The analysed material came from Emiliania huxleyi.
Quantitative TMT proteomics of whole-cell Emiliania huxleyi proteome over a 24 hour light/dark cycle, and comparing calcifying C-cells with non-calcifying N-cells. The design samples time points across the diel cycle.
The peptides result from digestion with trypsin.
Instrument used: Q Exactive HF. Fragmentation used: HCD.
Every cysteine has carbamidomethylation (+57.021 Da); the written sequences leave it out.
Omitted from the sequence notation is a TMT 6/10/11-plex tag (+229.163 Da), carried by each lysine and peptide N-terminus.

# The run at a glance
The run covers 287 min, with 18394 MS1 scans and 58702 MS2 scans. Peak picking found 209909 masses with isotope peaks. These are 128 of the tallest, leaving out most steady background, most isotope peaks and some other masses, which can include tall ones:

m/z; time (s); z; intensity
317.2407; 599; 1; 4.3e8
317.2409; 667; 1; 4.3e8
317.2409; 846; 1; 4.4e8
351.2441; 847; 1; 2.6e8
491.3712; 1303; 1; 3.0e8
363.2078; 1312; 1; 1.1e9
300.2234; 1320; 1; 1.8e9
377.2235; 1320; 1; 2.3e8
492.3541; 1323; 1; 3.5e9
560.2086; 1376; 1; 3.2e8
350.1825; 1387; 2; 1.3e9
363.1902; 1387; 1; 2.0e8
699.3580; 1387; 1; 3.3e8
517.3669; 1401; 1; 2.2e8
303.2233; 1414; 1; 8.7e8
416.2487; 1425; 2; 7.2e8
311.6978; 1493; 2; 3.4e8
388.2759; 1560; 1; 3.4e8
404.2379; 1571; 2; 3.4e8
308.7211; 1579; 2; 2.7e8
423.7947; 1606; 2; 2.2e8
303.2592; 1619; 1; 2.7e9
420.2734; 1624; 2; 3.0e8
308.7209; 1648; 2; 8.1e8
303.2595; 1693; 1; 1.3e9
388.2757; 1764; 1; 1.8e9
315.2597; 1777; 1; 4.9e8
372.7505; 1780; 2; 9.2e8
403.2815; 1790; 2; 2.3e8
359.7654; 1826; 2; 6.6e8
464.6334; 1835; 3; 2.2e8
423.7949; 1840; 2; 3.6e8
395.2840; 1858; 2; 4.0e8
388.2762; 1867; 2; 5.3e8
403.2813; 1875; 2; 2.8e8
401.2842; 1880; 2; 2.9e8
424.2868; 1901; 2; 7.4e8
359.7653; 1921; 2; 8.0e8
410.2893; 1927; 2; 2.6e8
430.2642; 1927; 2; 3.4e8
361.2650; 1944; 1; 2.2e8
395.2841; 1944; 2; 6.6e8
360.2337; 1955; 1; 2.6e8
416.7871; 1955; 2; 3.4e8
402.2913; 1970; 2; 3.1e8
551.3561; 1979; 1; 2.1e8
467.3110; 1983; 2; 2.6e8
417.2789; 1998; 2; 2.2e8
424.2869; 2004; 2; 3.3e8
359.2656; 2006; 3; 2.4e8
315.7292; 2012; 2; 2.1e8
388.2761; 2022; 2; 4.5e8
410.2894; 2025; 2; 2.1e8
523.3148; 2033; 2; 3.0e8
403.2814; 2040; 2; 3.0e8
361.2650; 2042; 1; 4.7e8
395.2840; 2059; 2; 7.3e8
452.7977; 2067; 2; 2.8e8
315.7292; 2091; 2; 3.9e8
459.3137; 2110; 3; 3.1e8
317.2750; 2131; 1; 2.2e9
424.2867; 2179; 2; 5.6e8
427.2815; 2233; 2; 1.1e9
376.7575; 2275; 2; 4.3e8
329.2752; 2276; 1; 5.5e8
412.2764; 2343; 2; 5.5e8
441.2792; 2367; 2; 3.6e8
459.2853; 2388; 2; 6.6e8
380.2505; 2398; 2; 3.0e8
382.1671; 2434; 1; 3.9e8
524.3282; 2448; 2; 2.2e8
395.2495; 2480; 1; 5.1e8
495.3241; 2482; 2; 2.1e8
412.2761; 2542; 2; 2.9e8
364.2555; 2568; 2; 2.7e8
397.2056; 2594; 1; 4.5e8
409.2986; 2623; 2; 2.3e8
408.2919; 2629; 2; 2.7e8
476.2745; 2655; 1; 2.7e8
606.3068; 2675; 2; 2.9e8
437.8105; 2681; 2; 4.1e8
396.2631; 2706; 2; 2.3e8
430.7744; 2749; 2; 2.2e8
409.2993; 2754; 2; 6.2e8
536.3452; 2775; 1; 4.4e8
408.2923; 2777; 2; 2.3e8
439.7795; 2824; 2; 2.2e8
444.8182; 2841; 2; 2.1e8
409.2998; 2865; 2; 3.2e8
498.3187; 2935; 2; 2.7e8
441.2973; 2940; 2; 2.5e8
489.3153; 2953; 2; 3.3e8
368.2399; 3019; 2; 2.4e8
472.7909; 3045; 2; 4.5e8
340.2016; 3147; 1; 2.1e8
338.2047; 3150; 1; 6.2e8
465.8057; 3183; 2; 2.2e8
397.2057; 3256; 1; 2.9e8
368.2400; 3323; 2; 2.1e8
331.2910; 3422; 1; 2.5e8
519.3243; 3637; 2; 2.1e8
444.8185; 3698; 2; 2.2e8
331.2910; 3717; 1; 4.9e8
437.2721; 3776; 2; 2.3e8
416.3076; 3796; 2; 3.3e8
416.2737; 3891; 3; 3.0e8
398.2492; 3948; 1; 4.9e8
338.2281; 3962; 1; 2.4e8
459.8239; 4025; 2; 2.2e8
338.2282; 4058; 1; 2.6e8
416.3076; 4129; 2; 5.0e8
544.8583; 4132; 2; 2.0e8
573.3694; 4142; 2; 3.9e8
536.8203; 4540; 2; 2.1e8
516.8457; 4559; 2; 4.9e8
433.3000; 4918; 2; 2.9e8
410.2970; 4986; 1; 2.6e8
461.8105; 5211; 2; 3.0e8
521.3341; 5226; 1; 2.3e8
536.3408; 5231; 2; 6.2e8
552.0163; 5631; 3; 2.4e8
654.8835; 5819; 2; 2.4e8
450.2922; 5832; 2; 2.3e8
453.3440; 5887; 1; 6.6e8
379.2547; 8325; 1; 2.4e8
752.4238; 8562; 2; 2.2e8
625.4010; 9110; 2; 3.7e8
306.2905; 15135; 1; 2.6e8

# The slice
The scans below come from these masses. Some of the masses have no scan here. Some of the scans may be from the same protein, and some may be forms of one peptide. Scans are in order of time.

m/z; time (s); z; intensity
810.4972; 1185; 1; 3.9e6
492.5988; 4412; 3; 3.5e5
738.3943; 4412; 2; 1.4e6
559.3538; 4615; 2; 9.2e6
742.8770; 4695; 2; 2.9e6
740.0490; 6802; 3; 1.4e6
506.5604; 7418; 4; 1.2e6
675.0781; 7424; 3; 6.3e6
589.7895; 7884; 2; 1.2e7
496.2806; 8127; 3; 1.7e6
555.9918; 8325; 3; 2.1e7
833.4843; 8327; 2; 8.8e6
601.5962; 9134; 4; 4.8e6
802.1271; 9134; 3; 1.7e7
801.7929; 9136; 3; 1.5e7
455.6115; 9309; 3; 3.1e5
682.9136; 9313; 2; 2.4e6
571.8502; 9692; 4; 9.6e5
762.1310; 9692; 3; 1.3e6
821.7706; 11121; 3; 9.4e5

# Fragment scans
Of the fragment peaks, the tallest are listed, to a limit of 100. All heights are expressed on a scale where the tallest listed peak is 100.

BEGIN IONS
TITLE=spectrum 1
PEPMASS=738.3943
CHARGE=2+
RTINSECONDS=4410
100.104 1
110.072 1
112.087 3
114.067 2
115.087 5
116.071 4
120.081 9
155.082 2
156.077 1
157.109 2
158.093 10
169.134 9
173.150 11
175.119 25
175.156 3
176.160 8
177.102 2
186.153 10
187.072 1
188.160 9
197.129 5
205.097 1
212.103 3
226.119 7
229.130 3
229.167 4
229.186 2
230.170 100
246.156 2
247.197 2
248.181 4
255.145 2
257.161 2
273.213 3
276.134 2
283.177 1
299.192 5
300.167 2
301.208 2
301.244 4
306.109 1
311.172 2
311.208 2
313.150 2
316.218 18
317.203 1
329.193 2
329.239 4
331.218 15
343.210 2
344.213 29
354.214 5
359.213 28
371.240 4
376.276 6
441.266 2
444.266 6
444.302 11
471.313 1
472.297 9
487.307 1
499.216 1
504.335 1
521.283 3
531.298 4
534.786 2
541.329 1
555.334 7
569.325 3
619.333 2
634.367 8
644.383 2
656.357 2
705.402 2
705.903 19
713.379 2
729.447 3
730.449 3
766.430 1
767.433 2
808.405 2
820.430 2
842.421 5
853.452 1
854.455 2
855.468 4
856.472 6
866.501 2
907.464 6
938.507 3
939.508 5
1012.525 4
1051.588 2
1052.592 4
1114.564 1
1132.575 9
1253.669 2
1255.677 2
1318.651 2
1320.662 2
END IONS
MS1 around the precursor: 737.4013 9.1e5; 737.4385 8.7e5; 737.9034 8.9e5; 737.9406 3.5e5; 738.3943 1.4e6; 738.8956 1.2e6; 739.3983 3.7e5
What it could be:
#1 NPQSGELGFAAR (99%)
Annotated peaks:
112.087,immonium R-NH3
120.081,immonium F
157.109,y1-H2O
158.093,y1-NH3
175.119,y1
229.130,y2-NH3
230.170,tag ion
246.156,y2
276.134,internal GFA
300.167,y3-NH3
313.150,internal PQS
316.218,a1
344.213,b1
441.266,b2
499.216,internal PQSGE
521.283,y5
541.329,a3
569.325,b3
634.367,y6
656.357,b4
713.379,b5
820.430,y8
842.421,b6
907.464,y9
1012.525,b8
1114.564,y11-H2O
1132.575,y11

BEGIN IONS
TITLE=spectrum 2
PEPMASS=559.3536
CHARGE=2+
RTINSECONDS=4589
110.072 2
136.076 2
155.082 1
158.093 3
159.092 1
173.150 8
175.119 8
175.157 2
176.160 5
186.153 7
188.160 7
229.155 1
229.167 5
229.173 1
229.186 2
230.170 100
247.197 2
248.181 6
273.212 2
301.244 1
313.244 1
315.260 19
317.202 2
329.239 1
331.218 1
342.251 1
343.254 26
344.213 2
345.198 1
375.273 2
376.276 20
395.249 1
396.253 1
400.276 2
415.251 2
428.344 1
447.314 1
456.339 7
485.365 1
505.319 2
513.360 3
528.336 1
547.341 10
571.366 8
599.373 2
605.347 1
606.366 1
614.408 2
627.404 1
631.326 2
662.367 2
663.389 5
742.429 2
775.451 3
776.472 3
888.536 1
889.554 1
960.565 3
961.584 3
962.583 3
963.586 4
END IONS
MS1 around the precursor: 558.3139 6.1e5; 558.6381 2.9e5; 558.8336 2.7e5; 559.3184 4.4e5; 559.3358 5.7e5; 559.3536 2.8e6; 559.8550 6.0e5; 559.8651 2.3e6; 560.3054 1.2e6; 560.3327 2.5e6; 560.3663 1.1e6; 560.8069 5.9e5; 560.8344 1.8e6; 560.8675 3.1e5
What it could be: no confident match

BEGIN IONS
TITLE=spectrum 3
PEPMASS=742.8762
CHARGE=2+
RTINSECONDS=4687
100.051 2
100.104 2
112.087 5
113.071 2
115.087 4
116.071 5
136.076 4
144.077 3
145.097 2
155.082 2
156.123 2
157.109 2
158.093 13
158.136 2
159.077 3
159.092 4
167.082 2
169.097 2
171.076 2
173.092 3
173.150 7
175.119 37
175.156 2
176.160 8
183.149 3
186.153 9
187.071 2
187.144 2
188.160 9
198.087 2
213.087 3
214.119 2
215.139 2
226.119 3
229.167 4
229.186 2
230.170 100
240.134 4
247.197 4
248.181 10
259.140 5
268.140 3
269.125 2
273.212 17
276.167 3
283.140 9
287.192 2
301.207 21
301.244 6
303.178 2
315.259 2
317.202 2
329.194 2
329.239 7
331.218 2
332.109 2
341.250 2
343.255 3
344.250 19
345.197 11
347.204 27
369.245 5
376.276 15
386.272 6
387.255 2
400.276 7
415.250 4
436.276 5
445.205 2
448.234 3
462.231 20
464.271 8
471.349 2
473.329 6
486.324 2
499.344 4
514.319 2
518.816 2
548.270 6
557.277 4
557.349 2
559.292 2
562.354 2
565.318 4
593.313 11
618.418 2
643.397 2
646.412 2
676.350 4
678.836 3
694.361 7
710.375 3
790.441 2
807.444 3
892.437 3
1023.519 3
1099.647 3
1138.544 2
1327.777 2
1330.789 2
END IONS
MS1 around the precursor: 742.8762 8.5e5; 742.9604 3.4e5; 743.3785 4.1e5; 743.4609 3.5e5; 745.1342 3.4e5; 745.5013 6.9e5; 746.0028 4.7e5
What it could be:
#1 AYETLTDDATR (99%)
Annotated peaks:
112.087,immonium R-NH3
136.076,immonium Y
157.109,y1-H2O
158.093,y1-NH3
175.119,y1
230.170,tag ion
259.140,y2-NH3
273.212,a1
276.167,y2
301.207,b1
329.194,y3-H2O
332.109,internal TDD
347.204,y3
436.276,a2
445.205,y4-NH3
462.231,y4
464.271,b2
565.318,a3
593.313,b3
676.350,b4-H2O
694.361,b4
807.444,b5
892.437,y8
1023.519,b7
1138.544,b8

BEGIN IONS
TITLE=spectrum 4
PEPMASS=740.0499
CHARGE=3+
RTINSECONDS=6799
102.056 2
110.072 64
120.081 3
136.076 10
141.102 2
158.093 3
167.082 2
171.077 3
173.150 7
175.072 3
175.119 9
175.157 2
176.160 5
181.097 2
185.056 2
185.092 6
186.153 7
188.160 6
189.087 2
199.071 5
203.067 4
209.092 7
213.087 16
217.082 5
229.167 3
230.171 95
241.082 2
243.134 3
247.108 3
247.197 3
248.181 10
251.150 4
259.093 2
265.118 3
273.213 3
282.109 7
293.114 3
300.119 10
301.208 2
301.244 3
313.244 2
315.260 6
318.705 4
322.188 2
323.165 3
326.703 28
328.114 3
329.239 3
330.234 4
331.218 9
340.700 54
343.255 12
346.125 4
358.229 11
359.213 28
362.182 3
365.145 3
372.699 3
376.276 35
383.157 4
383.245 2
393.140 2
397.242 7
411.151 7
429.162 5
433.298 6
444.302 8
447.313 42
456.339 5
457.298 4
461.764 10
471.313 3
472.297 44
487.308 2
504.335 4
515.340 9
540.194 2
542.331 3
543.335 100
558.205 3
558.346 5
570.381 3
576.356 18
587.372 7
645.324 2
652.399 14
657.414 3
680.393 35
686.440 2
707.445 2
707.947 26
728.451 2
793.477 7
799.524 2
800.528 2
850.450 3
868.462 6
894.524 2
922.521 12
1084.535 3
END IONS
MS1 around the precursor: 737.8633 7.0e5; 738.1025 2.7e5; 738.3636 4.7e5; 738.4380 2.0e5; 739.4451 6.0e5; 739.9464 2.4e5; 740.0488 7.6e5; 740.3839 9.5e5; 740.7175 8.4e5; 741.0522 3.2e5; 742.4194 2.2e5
What it could be:
#1 ELAHLEPDSEEYEAK (99%)
Annotated peaks:
102.056,immonium E
110.072,immonium H
136.076,immonium Y
175.072,internal DS-CO
185.056,internal DS-H2O
185.092,internal PD-CO
189.087,internal SE-CO
199.071,internal SE-H2O
203.067,internal DS
213.087,internal PD
217.082,internal SE
230.171,tag ion
241.082,internal EE-H2O
243.134,internal LE
251.150,internal HL
259.093,internal EE
265.118,internal EY-CO
282.109,internal PDS-H2O
293.114,internal EY
300.119,internal PDS
322.188,internal LAH
328.114,internal SEE-H2O
331.218,a1
340.700,b4²⁺
346.125,internal SEE
359.213,b1
376.276,y1
397.242,b5²⁺
429.162,internal EPDS
444.302,a2
447.313,y2
461.764,b6²⁺
472.297,b2
515.340,a3
543.335,b3
558.205,internal PDSEE
558.346,y3-H2O
576.356,y3
652.399,a4
680.393,b4
793.477,b5
850.450,y5-H2O
868.462,y5
894.524,a6
922.521,b6
1084.535,y7

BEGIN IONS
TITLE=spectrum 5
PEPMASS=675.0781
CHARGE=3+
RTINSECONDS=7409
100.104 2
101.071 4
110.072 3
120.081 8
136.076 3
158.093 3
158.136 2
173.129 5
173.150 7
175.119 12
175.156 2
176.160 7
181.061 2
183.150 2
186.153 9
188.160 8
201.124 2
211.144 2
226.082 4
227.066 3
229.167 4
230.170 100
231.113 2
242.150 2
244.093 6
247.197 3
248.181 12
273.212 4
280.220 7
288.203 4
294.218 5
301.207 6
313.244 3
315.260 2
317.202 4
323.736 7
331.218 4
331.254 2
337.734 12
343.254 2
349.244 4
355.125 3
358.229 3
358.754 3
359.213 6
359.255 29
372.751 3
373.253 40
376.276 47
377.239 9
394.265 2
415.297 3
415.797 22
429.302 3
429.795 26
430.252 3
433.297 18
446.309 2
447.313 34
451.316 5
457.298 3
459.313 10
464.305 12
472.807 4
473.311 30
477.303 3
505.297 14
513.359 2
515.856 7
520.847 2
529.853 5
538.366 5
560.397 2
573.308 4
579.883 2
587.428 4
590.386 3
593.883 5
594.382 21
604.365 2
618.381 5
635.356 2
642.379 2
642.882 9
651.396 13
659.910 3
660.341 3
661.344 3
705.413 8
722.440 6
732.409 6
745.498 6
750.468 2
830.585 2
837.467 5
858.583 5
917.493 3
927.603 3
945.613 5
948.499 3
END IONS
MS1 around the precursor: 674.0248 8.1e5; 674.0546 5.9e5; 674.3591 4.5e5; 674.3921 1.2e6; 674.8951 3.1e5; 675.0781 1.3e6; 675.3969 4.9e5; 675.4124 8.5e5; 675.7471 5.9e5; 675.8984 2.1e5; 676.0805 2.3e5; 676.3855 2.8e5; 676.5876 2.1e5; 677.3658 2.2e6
What it could be:
#1 KSAISLQDQFAK (99%)
Annotated peaks:
101.071,immonium Q
120.081,immonium F
173.129,internal IS-CO
201.124,internal IS
230.170,tag ion
242.150,internal LQ
244.093,internal QD
294.218,b1²⁺
337.734,b2²⁺
373.253,b3²⁺
376.276,y1
429.302,y2-H2O
429.795,b4²⁺
447.313,y2
464.305,b5-H2O²⁺
473.311,b5²⁺
520.847,b6-H2O²⁺
529.853,b6²⁺
587.428,b1
593.883,b7²⁺
594.382,y3
642.882,b8-NH3²⁺
651.396,b8²⁺
705.413,y4-NH3
722.440,y4
745.498,b3
830.585,a4
837.467,y5
858.583,b4
927.603,b5-H2O
945.613,b5
948.499,y6-NH3
Likely also present: FQLPSDGK, 2+, precursor 675.40. Ions: y2 433.297, b2 505.297, b3 618.381, y4 635.356, y5 732.409, b6 917.493

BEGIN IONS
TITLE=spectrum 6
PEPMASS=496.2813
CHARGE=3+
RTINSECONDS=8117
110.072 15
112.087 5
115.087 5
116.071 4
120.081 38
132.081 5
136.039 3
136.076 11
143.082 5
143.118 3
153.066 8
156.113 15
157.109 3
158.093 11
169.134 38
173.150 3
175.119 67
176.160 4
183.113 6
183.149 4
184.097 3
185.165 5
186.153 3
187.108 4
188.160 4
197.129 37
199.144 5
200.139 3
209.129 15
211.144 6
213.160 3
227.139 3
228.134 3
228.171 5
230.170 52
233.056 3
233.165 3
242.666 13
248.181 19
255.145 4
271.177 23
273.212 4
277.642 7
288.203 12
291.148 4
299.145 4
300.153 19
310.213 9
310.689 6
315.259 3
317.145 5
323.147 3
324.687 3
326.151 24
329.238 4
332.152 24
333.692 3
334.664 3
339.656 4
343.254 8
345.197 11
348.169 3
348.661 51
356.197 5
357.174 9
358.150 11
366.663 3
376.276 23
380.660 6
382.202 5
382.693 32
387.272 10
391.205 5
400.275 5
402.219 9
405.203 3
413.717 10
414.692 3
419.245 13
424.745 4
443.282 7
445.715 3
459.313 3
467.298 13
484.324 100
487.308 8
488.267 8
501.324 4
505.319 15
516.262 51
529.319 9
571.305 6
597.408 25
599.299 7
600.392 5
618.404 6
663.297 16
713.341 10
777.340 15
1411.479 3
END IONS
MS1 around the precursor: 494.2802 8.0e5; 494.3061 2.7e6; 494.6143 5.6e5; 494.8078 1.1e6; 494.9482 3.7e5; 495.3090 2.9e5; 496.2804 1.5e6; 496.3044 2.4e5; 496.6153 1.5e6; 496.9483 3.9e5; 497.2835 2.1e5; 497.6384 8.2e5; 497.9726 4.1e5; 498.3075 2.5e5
What it could be:
#1 DGNM[Oxidation]NLIPVIR (99%)
Annotated peaks:
112.087,immonium R-NH3
157.109,y1-H2O
158.093,y1-NH3
175.119,y1
230.170,tag ion
242.666,y4²⁺
271.177,y2-NH3
288.203,y2
310.213,internal IPV
345.197,b1
387.272,y3
402.219,b2
467.298,y4-NH3
484.324,y4
488.267,a3
516.262,b3
597.408,y5
599.299,b4-CH4SO
663.297,b4
713.341,b5-CH4SO
777.340,b5

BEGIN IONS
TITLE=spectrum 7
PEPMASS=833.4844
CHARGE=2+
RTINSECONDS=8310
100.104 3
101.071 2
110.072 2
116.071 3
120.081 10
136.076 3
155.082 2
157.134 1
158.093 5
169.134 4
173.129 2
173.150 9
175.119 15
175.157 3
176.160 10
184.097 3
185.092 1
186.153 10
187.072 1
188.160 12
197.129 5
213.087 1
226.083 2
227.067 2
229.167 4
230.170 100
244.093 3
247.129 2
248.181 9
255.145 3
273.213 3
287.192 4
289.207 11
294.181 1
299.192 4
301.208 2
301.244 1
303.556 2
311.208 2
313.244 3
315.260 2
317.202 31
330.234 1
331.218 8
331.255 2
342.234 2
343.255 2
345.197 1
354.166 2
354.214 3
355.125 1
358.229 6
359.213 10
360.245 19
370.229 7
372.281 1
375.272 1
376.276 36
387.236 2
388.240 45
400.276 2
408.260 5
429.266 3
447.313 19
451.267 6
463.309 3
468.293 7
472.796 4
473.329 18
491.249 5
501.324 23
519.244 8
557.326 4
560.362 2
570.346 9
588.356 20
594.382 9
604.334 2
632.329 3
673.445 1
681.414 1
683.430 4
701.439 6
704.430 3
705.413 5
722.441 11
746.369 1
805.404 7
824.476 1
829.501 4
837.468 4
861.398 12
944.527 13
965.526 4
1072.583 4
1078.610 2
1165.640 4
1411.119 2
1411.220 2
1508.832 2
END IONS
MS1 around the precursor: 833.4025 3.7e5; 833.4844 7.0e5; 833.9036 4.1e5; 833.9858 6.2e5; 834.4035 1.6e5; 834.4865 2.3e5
Relative to scan 5, this peptide measures about 357.26 Da lighter. Shared peaks include scan 5's y1, y2, y3, y4 and y5. Moved by the same mass: scan 5's b3 to 388.240 (b2 here), b4 to 501.324 (b3 here), b5 to 588.356 (b4 here).
What it could be:
#1 SAISLQDQFAK (99%)
Annotated peaks:
101.071,immonium Q
120.081,immonium F
230.170,tag ion
244.093,internal QD
289.207,a1
317.202,b1
360.245,a2
370.229,b2-H2O
376.276,y1
388.240,b2
447.313,y2
473.329,a3
501.324,b3
560.362,a4
570.346,b4-H2O
588.356,b4
594.382,y3
673.445,a5
683.430,b5-H2O
701.439,b5
704.430,y4-H2O
705.413,y4-NH3
722.441,y4
824.476,precursor-H2O²⁺
829.501,b6
837.468,y5
944.527,b7
965.526,y6
1072.583,b8
1078.610,y7
1165.640,y8

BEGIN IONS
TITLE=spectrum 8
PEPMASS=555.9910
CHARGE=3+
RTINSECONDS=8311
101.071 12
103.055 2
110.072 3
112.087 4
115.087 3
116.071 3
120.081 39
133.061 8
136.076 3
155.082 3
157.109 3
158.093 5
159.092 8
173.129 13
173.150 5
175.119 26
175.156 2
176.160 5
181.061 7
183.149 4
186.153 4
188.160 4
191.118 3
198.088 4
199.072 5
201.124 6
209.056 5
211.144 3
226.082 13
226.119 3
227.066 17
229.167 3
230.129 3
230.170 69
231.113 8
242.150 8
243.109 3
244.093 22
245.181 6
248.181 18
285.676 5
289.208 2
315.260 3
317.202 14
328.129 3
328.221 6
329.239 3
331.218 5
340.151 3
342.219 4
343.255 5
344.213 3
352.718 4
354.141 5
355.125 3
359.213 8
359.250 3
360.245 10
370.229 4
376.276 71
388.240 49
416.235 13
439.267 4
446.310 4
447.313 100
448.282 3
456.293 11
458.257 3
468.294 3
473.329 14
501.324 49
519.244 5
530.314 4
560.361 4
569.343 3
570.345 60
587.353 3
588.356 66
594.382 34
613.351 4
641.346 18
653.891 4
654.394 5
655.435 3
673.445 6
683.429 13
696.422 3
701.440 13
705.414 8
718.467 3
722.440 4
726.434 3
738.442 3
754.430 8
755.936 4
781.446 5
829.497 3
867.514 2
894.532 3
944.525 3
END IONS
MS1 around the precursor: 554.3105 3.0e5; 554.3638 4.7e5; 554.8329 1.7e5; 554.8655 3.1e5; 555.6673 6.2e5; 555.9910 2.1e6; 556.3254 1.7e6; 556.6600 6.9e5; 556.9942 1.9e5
Same neutral mass as scan 7, in a different charge state and at about the same time. The peaks in common include that scan's b4, b5, b6, b7, y1, y2, y3 and y4.
What it could be:
#1 SAISLQDQFAK (99%)
Annotated peaks:
101.071,immonium Q
120.081,immonium F
173.129,internal IS-CO
201.124,internal IS
230.170,tag ion
242.150,internal LQ
244.093,internal QD
289.208,a1
317.202,b1
359.250,y1-NH3
360.245,a2
370.229,b2-H2O
376.276,y1
388.240,b2
447.313,y2
473.329,a3
501.324,b3
560.361,a4
570.345,b4-H2O
588.356,b4
594.382,y3
673.445,a5
683.429,b5-H2O
701.440,b5
705.414,y4-NH3
722.440,y4
829.497,b6
944.525,b7

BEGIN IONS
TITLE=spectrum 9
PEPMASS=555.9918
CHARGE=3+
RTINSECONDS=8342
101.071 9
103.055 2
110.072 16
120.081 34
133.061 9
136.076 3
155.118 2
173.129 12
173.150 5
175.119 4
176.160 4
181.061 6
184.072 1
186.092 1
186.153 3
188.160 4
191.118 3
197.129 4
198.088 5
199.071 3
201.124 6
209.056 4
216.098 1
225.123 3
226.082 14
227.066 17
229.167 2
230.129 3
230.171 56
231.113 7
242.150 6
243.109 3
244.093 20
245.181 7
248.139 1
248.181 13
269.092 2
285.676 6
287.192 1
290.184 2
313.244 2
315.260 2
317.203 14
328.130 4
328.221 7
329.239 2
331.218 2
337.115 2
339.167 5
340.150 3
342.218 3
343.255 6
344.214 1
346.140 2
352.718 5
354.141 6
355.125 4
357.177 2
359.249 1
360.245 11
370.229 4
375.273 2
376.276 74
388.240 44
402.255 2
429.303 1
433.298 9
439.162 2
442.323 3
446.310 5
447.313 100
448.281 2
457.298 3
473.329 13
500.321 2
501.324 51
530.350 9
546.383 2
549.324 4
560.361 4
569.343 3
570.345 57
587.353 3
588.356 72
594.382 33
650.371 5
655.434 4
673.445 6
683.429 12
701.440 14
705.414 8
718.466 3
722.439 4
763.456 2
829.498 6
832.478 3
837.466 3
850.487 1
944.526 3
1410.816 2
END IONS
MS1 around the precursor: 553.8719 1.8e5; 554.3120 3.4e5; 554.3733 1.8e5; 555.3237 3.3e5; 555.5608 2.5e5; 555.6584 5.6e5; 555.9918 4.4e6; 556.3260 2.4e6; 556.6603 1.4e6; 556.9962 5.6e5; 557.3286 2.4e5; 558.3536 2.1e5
The same neutral mass as scan 7, in a different charge state. Shared peaks include that scan's b5, b6, b7, y1, y2, y3, y4 and y5.
What it could be:
#1 SAISLQDQFAK (99%)
Annotated peaks:
101.071,immonium Q
120.081,immonium F
173.129,internal IS-CO
201.124,internal IS
216.098,internal QD-CO
230.171,tag ion
242.150,internal LQ
244.093,internal QD
317.203,b1
357.177,internal LQD
359.249,y1-NH3
360.245,a2
370.229,b2-H2O
376.276,y1
388.240,b2
429.303,y2-H2O
447.313,y2
473.329,a3
501.324,b3
560.361,a4
570.345,b4-H2O
588.356,b4
594.382,y3
673.445,a5
683.429,b5-H2O
701.440,b5
705.414,y4-NH3
722.439,y4
829.498,b6
837.466,y5
944.526,b7

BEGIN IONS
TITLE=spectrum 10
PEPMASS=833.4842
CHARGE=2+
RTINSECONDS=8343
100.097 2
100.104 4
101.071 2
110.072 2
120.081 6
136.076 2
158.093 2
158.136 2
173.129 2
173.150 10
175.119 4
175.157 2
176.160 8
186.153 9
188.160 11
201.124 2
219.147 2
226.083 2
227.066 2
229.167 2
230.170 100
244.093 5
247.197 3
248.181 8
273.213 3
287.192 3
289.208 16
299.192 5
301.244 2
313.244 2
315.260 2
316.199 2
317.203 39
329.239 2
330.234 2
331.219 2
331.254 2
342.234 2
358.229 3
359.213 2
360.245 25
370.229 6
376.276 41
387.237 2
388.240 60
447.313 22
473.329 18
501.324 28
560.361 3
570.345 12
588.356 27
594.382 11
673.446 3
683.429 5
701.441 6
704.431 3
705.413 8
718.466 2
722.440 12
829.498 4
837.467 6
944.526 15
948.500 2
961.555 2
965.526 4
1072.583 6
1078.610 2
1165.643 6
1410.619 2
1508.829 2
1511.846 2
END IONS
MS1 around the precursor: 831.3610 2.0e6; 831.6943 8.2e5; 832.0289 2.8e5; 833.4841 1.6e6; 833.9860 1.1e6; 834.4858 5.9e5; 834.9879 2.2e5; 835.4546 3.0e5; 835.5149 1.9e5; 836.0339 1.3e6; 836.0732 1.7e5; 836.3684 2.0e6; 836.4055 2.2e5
Same neutral mass as scan 9, at another charge and at about the same time. Recurring here: that scan's b5, b6, b7, y1, y2, y3, y4 and y5.
What it could be:
#1 SAISLQDQFAK (99%)
Annotated peaks:
101.071,immonium Q
120.081,immonium F
173.129,internal IS-CO
201.124,internal IS
230.170,tag ion
244.093,internal QD
289.208,a1
317.203,b1
360.245,a2
370.229,b2-H2O
376.276,y1
388.240,b2
447.313,y2
473.329,a3
501.324,b3
560.361,a4
570.345,b4-H2O
588.356,b4
594.382,y3
673.446,a5
683.429,b5-H2O
701.441,b5
704.431,y4-H2O
705.413,y4-NH3
722.440,y4
829.498,b6
837.467,y5
944.526,b7
948.500,y6-NH3
965.526,y6
1072.583,b8
1078.610,y7
1165.643,y8

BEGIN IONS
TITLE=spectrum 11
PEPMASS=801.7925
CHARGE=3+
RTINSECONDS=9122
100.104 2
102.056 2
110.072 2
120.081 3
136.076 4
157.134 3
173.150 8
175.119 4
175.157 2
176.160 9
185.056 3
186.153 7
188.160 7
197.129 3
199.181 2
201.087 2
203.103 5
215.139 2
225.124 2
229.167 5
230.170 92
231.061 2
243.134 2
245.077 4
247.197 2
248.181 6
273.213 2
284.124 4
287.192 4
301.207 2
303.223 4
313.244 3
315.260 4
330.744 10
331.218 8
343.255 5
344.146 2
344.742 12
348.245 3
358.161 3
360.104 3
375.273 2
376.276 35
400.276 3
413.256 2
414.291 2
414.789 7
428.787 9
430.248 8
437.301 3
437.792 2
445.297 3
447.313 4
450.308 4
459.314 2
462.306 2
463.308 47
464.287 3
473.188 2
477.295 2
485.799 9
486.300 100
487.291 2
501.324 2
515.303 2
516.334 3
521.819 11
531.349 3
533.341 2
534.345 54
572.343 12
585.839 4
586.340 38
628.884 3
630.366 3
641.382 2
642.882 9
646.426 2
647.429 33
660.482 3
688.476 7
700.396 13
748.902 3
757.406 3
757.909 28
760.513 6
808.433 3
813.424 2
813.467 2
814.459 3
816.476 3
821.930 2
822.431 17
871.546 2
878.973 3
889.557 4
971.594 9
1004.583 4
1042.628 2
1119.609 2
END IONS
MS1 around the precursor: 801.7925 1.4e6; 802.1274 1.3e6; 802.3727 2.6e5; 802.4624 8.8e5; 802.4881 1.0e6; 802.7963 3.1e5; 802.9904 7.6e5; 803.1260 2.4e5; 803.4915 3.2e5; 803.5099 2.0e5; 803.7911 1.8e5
What it could be:
#1 TKPADAELDDELLASK (99%)
Annotated peaks:
102.056,immonium E
201.087,internal AE
215.139,internal EL-CO
225.124,internal EL-H2O
230.170,tag ion
231.061,internal DD
243.134,internal EL
245.077,internal DE
284.124,internal PAD
303.223,a1
331.218,b1
344.146,internal LDD
344.742,b2²⁺
358.161,internal ELD
360.104,internal DDE
376.276,y1
428.787,b4²⁺
445.297,y2-H2O
463.308,y2
473.188,internal ELDD
477.295,b5-H2O²⁺
486.300,b5²⁺
516.334,y3-H2O
521.819,b6²⁺
534.345,y3
586.340,b7²⁺
641.382,internal KPAD
642.882,b8²⁺
647.429,y4
660.482,a2
688.476,b2
700.396,b9²⁺
748.902,b10-H2O²⁺
757.909,b10²⁺
760.513,y5
813.424,b11-H2O²⁺
822.431,b11²⁺
871.546,y6-H2O
878.973,b12²⁺
889.557,y6
971.594,b5
1004.583,y7
1042.628,b6
1119.609,y8

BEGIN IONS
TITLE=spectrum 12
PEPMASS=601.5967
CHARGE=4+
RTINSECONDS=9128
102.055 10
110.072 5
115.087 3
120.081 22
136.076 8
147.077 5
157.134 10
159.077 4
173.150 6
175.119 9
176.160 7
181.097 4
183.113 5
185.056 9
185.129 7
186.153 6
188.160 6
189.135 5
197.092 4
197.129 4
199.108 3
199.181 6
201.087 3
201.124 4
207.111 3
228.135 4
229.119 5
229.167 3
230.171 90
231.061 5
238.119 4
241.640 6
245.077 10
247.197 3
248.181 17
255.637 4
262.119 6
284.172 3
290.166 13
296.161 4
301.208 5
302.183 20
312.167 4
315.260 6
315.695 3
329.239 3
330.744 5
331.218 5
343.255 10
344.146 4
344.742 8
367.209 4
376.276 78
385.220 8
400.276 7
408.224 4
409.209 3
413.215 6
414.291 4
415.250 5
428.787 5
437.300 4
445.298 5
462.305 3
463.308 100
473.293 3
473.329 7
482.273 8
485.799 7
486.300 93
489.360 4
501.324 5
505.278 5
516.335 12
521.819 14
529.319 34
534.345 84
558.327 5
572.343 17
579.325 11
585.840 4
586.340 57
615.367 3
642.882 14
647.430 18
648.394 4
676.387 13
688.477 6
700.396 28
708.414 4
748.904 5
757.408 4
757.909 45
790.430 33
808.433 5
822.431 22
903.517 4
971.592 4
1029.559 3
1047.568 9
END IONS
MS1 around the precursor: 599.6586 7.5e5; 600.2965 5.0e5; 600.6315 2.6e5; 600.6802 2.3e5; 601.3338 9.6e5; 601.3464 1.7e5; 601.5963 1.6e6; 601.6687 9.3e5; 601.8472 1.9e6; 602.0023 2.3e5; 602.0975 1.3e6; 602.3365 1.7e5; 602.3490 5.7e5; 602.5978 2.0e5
The same neutral mass as scan 11, at another charge and at about the same time. Recurring here: that scan's b8²⁺, b9²⁺, b10²⁺, b11²⁺, y1, y2, y3 and y4.
What it could be:
#1 TKPADAELDDELLASK (99%)
Annotated peaks:
102.055,immonium E
157.134,internal LA-CO
159.077,internal AS
185.129,internal LA
201.087,internal AE
201.124,internal LD-CO
229.119,internal LD
230.171,tag ion
231.061,internal DD
245.077,internal DE
331.218,b1
344.146,internal LDD
344.742,b2²⁺
376.276,y1
428.787,b4²⁺
445.298,y2-H2O
463.308,y2
486.300,b5²⁺
516.335,y3-H2O
521.819,b6²⁺
534.345,y3
586.340,b7²⁺
642.882,b8²⁺
647.430,y4
688.477,b2
700.396,b9²⁺
748.904,b10-H2O²⁺
757.909,b10²⁺
822.431,b11²⁺
971.592,b5

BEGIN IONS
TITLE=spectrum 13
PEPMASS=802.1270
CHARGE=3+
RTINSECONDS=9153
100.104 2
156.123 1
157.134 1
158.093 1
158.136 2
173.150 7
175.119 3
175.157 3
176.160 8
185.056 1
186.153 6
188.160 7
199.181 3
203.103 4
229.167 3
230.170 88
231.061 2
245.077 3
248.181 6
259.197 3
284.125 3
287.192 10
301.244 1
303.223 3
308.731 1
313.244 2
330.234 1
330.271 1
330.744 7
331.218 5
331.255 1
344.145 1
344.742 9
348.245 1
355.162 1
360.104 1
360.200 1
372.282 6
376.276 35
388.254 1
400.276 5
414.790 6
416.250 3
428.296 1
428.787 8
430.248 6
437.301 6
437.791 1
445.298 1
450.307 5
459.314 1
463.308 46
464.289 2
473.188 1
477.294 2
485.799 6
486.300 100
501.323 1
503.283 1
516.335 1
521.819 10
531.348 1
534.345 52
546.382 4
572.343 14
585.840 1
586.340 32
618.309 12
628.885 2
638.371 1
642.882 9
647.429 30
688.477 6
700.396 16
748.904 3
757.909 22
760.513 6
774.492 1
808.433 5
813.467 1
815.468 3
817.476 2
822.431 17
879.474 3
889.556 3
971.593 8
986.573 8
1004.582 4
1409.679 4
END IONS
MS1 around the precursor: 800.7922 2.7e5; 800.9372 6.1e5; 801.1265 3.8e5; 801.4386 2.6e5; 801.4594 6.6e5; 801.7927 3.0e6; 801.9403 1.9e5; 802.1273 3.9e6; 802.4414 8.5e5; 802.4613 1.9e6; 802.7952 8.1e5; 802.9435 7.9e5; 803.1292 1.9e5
What it could be:
#1 TKPADAELDDELLASK with an M+1 precursor (99%)
Annotated peaks:
230.170,tag ion
231.061,internal DD
245.077,internal DE
284.125,internal PAD
303.223,a1
331.218,b1
344.145,internal LDD
344.742,b2²⁺
355.162,internal PADA
360.104,internal DDE
376.276,y1
428.787,b4²⁺
445.298,y2-H2O
463.308,y2
473.188,internal ELDD
477.294,b5-H2O²⁺
486.300,b5²⁺
516.335,y3-H2O
521.819,b6²⁺
534.345,y3
586.340,b7²⁺
642.882,b8²⁺
647.429,y4
688.477,b2
700.396,b9²⁺
748.904,b10-H2O²⁺
757.909,b10²⁺
760.513,y5
822.431,b11²⁺
889.556,y6
971.593,b5
986.573,y7-H2O
1004.582,y7

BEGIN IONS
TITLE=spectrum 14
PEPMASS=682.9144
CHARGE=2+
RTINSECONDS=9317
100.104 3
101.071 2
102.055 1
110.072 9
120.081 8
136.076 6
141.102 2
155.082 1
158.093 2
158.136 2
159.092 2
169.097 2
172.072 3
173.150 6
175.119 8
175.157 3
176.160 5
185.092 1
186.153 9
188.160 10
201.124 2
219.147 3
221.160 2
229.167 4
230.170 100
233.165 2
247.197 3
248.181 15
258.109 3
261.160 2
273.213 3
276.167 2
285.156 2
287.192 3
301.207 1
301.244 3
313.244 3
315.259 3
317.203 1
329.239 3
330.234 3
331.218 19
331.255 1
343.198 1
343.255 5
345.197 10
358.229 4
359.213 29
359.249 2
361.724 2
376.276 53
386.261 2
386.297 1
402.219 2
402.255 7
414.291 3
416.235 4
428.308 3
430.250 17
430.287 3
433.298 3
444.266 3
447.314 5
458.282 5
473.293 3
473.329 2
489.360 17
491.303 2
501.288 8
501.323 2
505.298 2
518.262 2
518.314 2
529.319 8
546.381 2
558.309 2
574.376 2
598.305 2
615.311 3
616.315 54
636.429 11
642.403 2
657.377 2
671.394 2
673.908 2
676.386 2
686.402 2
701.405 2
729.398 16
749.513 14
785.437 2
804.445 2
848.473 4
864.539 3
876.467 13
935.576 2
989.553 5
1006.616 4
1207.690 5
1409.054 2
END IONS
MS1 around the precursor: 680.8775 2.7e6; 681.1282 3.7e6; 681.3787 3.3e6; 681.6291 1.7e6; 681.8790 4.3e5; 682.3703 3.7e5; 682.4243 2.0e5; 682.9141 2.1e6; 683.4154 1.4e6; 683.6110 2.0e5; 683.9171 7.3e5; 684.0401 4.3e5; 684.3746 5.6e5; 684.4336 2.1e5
What it could be:
#1 EAADLFIK (99%)
Annotated peaks:
102.055,immonium E
120.081,immonium F
230.170,tag ion
233.165,internal LF-CO
258.109,internal AAD
261.160,internal LF
331.218,a1
359.213,b1
359.249,y1-NH3
376.276,y1
402.255,a2
430.250,b2
473.293,a3
489.360,y2
501.288,b3
598.305,b4-H2O
616.315,b4
636.429,y3
673.908,precursor-H2O²⁺
701.405,a5
729.398,b5
749.513,y4
848.473,a6
864.539,y5
876.467,b6
935.576,y6
989.553,b7
1006.616,y7

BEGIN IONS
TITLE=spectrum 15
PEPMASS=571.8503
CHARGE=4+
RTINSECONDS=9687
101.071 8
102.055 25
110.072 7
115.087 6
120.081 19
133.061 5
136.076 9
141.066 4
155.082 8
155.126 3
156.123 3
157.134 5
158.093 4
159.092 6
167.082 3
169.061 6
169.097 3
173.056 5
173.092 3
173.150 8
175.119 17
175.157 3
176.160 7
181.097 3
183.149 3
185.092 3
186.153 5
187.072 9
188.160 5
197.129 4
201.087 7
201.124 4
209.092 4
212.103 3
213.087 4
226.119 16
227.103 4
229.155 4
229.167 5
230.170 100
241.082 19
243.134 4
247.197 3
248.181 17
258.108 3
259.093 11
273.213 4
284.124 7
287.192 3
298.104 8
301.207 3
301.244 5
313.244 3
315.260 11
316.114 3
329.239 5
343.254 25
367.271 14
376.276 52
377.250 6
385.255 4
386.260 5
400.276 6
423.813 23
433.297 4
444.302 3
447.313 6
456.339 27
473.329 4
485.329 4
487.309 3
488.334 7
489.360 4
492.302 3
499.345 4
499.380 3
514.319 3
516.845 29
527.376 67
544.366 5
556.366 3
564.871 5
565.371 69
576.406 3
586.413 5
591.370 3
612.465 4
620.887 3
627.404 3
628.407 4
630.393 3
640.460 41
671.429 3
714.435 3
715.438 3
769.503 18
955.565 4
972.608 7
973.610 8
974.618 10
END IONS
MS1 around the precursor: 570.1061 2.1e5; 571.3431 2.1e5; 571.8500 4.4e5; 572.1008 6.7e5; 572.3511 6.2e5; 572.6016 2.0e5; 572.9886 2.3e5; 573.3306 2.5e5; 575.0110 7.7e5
What it could be:
#1 ILAIEEGAEPGEIKK (99%)
Annotated peaks:
102.055,immonium E
155.082,internal PG
169.061,internal EG-H2O
173.092,internal AE-CO
187.072,internal EG
201.087,internal AE
209.092,internal EP-H2O
227.103,internal EP
230.170,tag ion
241.082,internal EE-H2O
243.134,internal IE
258.108,internal EGA
259.093,internal EE
284.124,internal EPG
298.104,internal EEG-H2O
315.260,a1
316.114,internal EEG
343.254,b1
367.271,y2²⁺
376.276,y1
377.250,y6³⁺
423.813,y3²⁺
456.339,b2
488.334,y4²⁺
499.380,a3
516.845,y5²⁺
527.376,b3
556.366,y6-H2O²⁺
565.371,y6²⁺
612.465,a4
620.887,y7-H2O²⁺
640.460,b4
769.503,b5
955.565,b7

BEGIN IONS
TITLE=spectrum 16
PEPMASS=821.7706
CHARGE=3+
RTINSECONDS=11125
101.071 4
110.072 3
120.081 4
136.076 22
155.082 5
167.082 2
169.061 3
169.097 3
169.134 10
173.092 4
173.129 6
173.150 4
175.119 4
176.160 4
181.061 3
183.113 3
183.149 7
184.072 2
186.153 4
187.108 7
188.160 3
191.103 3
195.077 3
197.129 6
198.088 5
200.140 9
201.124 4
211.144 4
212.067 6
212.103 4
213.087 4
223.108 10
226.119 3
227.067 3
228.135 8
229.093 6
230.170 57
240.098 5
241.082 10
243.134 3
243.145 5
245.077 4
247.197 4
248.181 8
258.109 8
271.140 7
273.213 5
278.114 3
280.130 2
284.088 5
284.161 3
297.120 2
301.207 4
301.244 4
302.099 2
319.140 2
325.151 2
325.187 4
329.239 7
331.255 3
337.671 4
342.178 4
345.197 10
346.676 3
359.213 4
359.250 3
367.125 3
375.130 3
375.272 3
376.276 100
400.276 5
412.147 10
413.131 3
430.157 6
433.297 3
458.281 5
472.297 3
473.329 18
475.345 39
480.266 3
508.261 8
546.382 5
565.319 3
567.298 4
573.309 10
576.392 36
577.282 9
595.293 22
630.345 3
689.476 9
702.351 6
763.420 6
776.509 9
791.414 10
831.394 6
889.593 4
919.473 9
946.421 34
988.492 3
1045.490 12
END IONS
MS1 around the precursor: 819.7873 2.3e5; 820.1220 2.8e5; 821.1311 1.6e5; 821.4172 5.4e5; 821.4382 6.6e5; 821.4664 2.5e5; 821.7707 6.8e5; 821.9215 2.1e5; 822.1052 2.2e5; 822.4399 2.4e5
What it could be:
#1 VEDEEDVQEGDVLSLTVK with an M+1 precursor (99%)
Annotated peaks:
101.071,immonium Q
230.170,tag ion
284.088,internal EGD-H2O
301.244,a1
302.099,internal EGD
329.239,b1
359.250,y1-NH3
376.276,y1
430.157,internal QEGD
458.281,b2
475.345,y2
573.309,b3
576.392,y3
689.476,y4
702.351,b4
776.509,y5
831.394,b5
889.593,y6
946.421,b6
1045.490,b7

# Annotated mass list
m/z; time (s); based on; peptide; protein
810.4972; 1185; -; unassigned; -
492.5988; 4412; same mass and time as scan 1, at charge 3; NPQSGELGFAAR; J domain-containing protein (A0A7S3WEL3)
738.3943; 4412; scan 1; NPQSGELGFAAR; J domain-containing protein (A0A7S3WEL3)
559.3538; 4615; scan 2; unassigned; -
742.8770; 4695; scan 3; AYETLTDDATR; J domain-containing protein (A0A7S3WEL3)
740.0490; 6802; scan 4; ELAHLEPDSEEYEAK; J domain-containing protein (A0A7S3WEL3)
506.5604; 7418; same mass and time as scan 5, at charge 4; KSAISLQDQFAK; Uncharacterized protein (R1FF97)
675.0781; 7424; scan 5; KSAISLQDQFAK; Uncharacterized protein (R1FF97)
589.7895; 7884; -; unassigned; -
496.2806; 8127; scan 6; DGNM[Oxidation]NLIPVIR; Uncharacterized protein (R1FF97)
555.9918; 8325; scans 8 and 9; SAISLQDQFAK; Uncharacterized protein (R1FF97)
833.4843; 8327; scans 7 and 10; SAISLQDQFAK; Uncharacterized protein (R1FF97)
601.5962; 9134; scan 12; TKPADAELDDELLASK; Uncharacterized protein (R1FF97)
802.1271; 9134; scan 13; TKPADAELDDELLASK with an M+1 precursor; Uncharacterized protein (R1FF97)
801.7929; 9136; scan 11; TKPADAELDDELLASK; Uncharacterized protein (R1FF97)
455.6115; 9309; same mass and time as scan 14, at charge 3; EAADLFIK; J domain-containing protein (A0A7S3WEL3)
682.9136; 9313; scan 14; EAADLFIK; J domain-containing protein (A0A7S3WEL3)
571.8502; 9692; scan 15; ILAIEEGAEPGEIKK; J domain-containing protein (A0A7S3WEL3)
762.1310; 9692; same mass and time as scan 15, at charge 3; ILAIEEGAEPGEIKK; J domain-containing protein (A0A7S3WEL3)
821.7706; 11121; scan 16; VEDEEDVQEGDVLSLTVK with an M+1 precursor; J domain-containing protein (A0A7S3WEL3)

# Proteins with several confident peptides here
- Scans 1, 3, 4, 14, 15 and 16: 6 peptides of J domain-containing protein (EHUX00137_LOCUS19881, A0A7S3WEL3). These scans cover residues 122-136, 166-173, 177-187, 466-483, 513-527 and 554-565 of its 806 residues.
- Scans 5, 6, 7, 8, 9, 10, 11, 12 and 13: 4 peptides of Uncharacterized protein (EMIHUDRAFT_460492, R1FF97). These scans cover residues 30-45 and 59-81 of its 442 residues.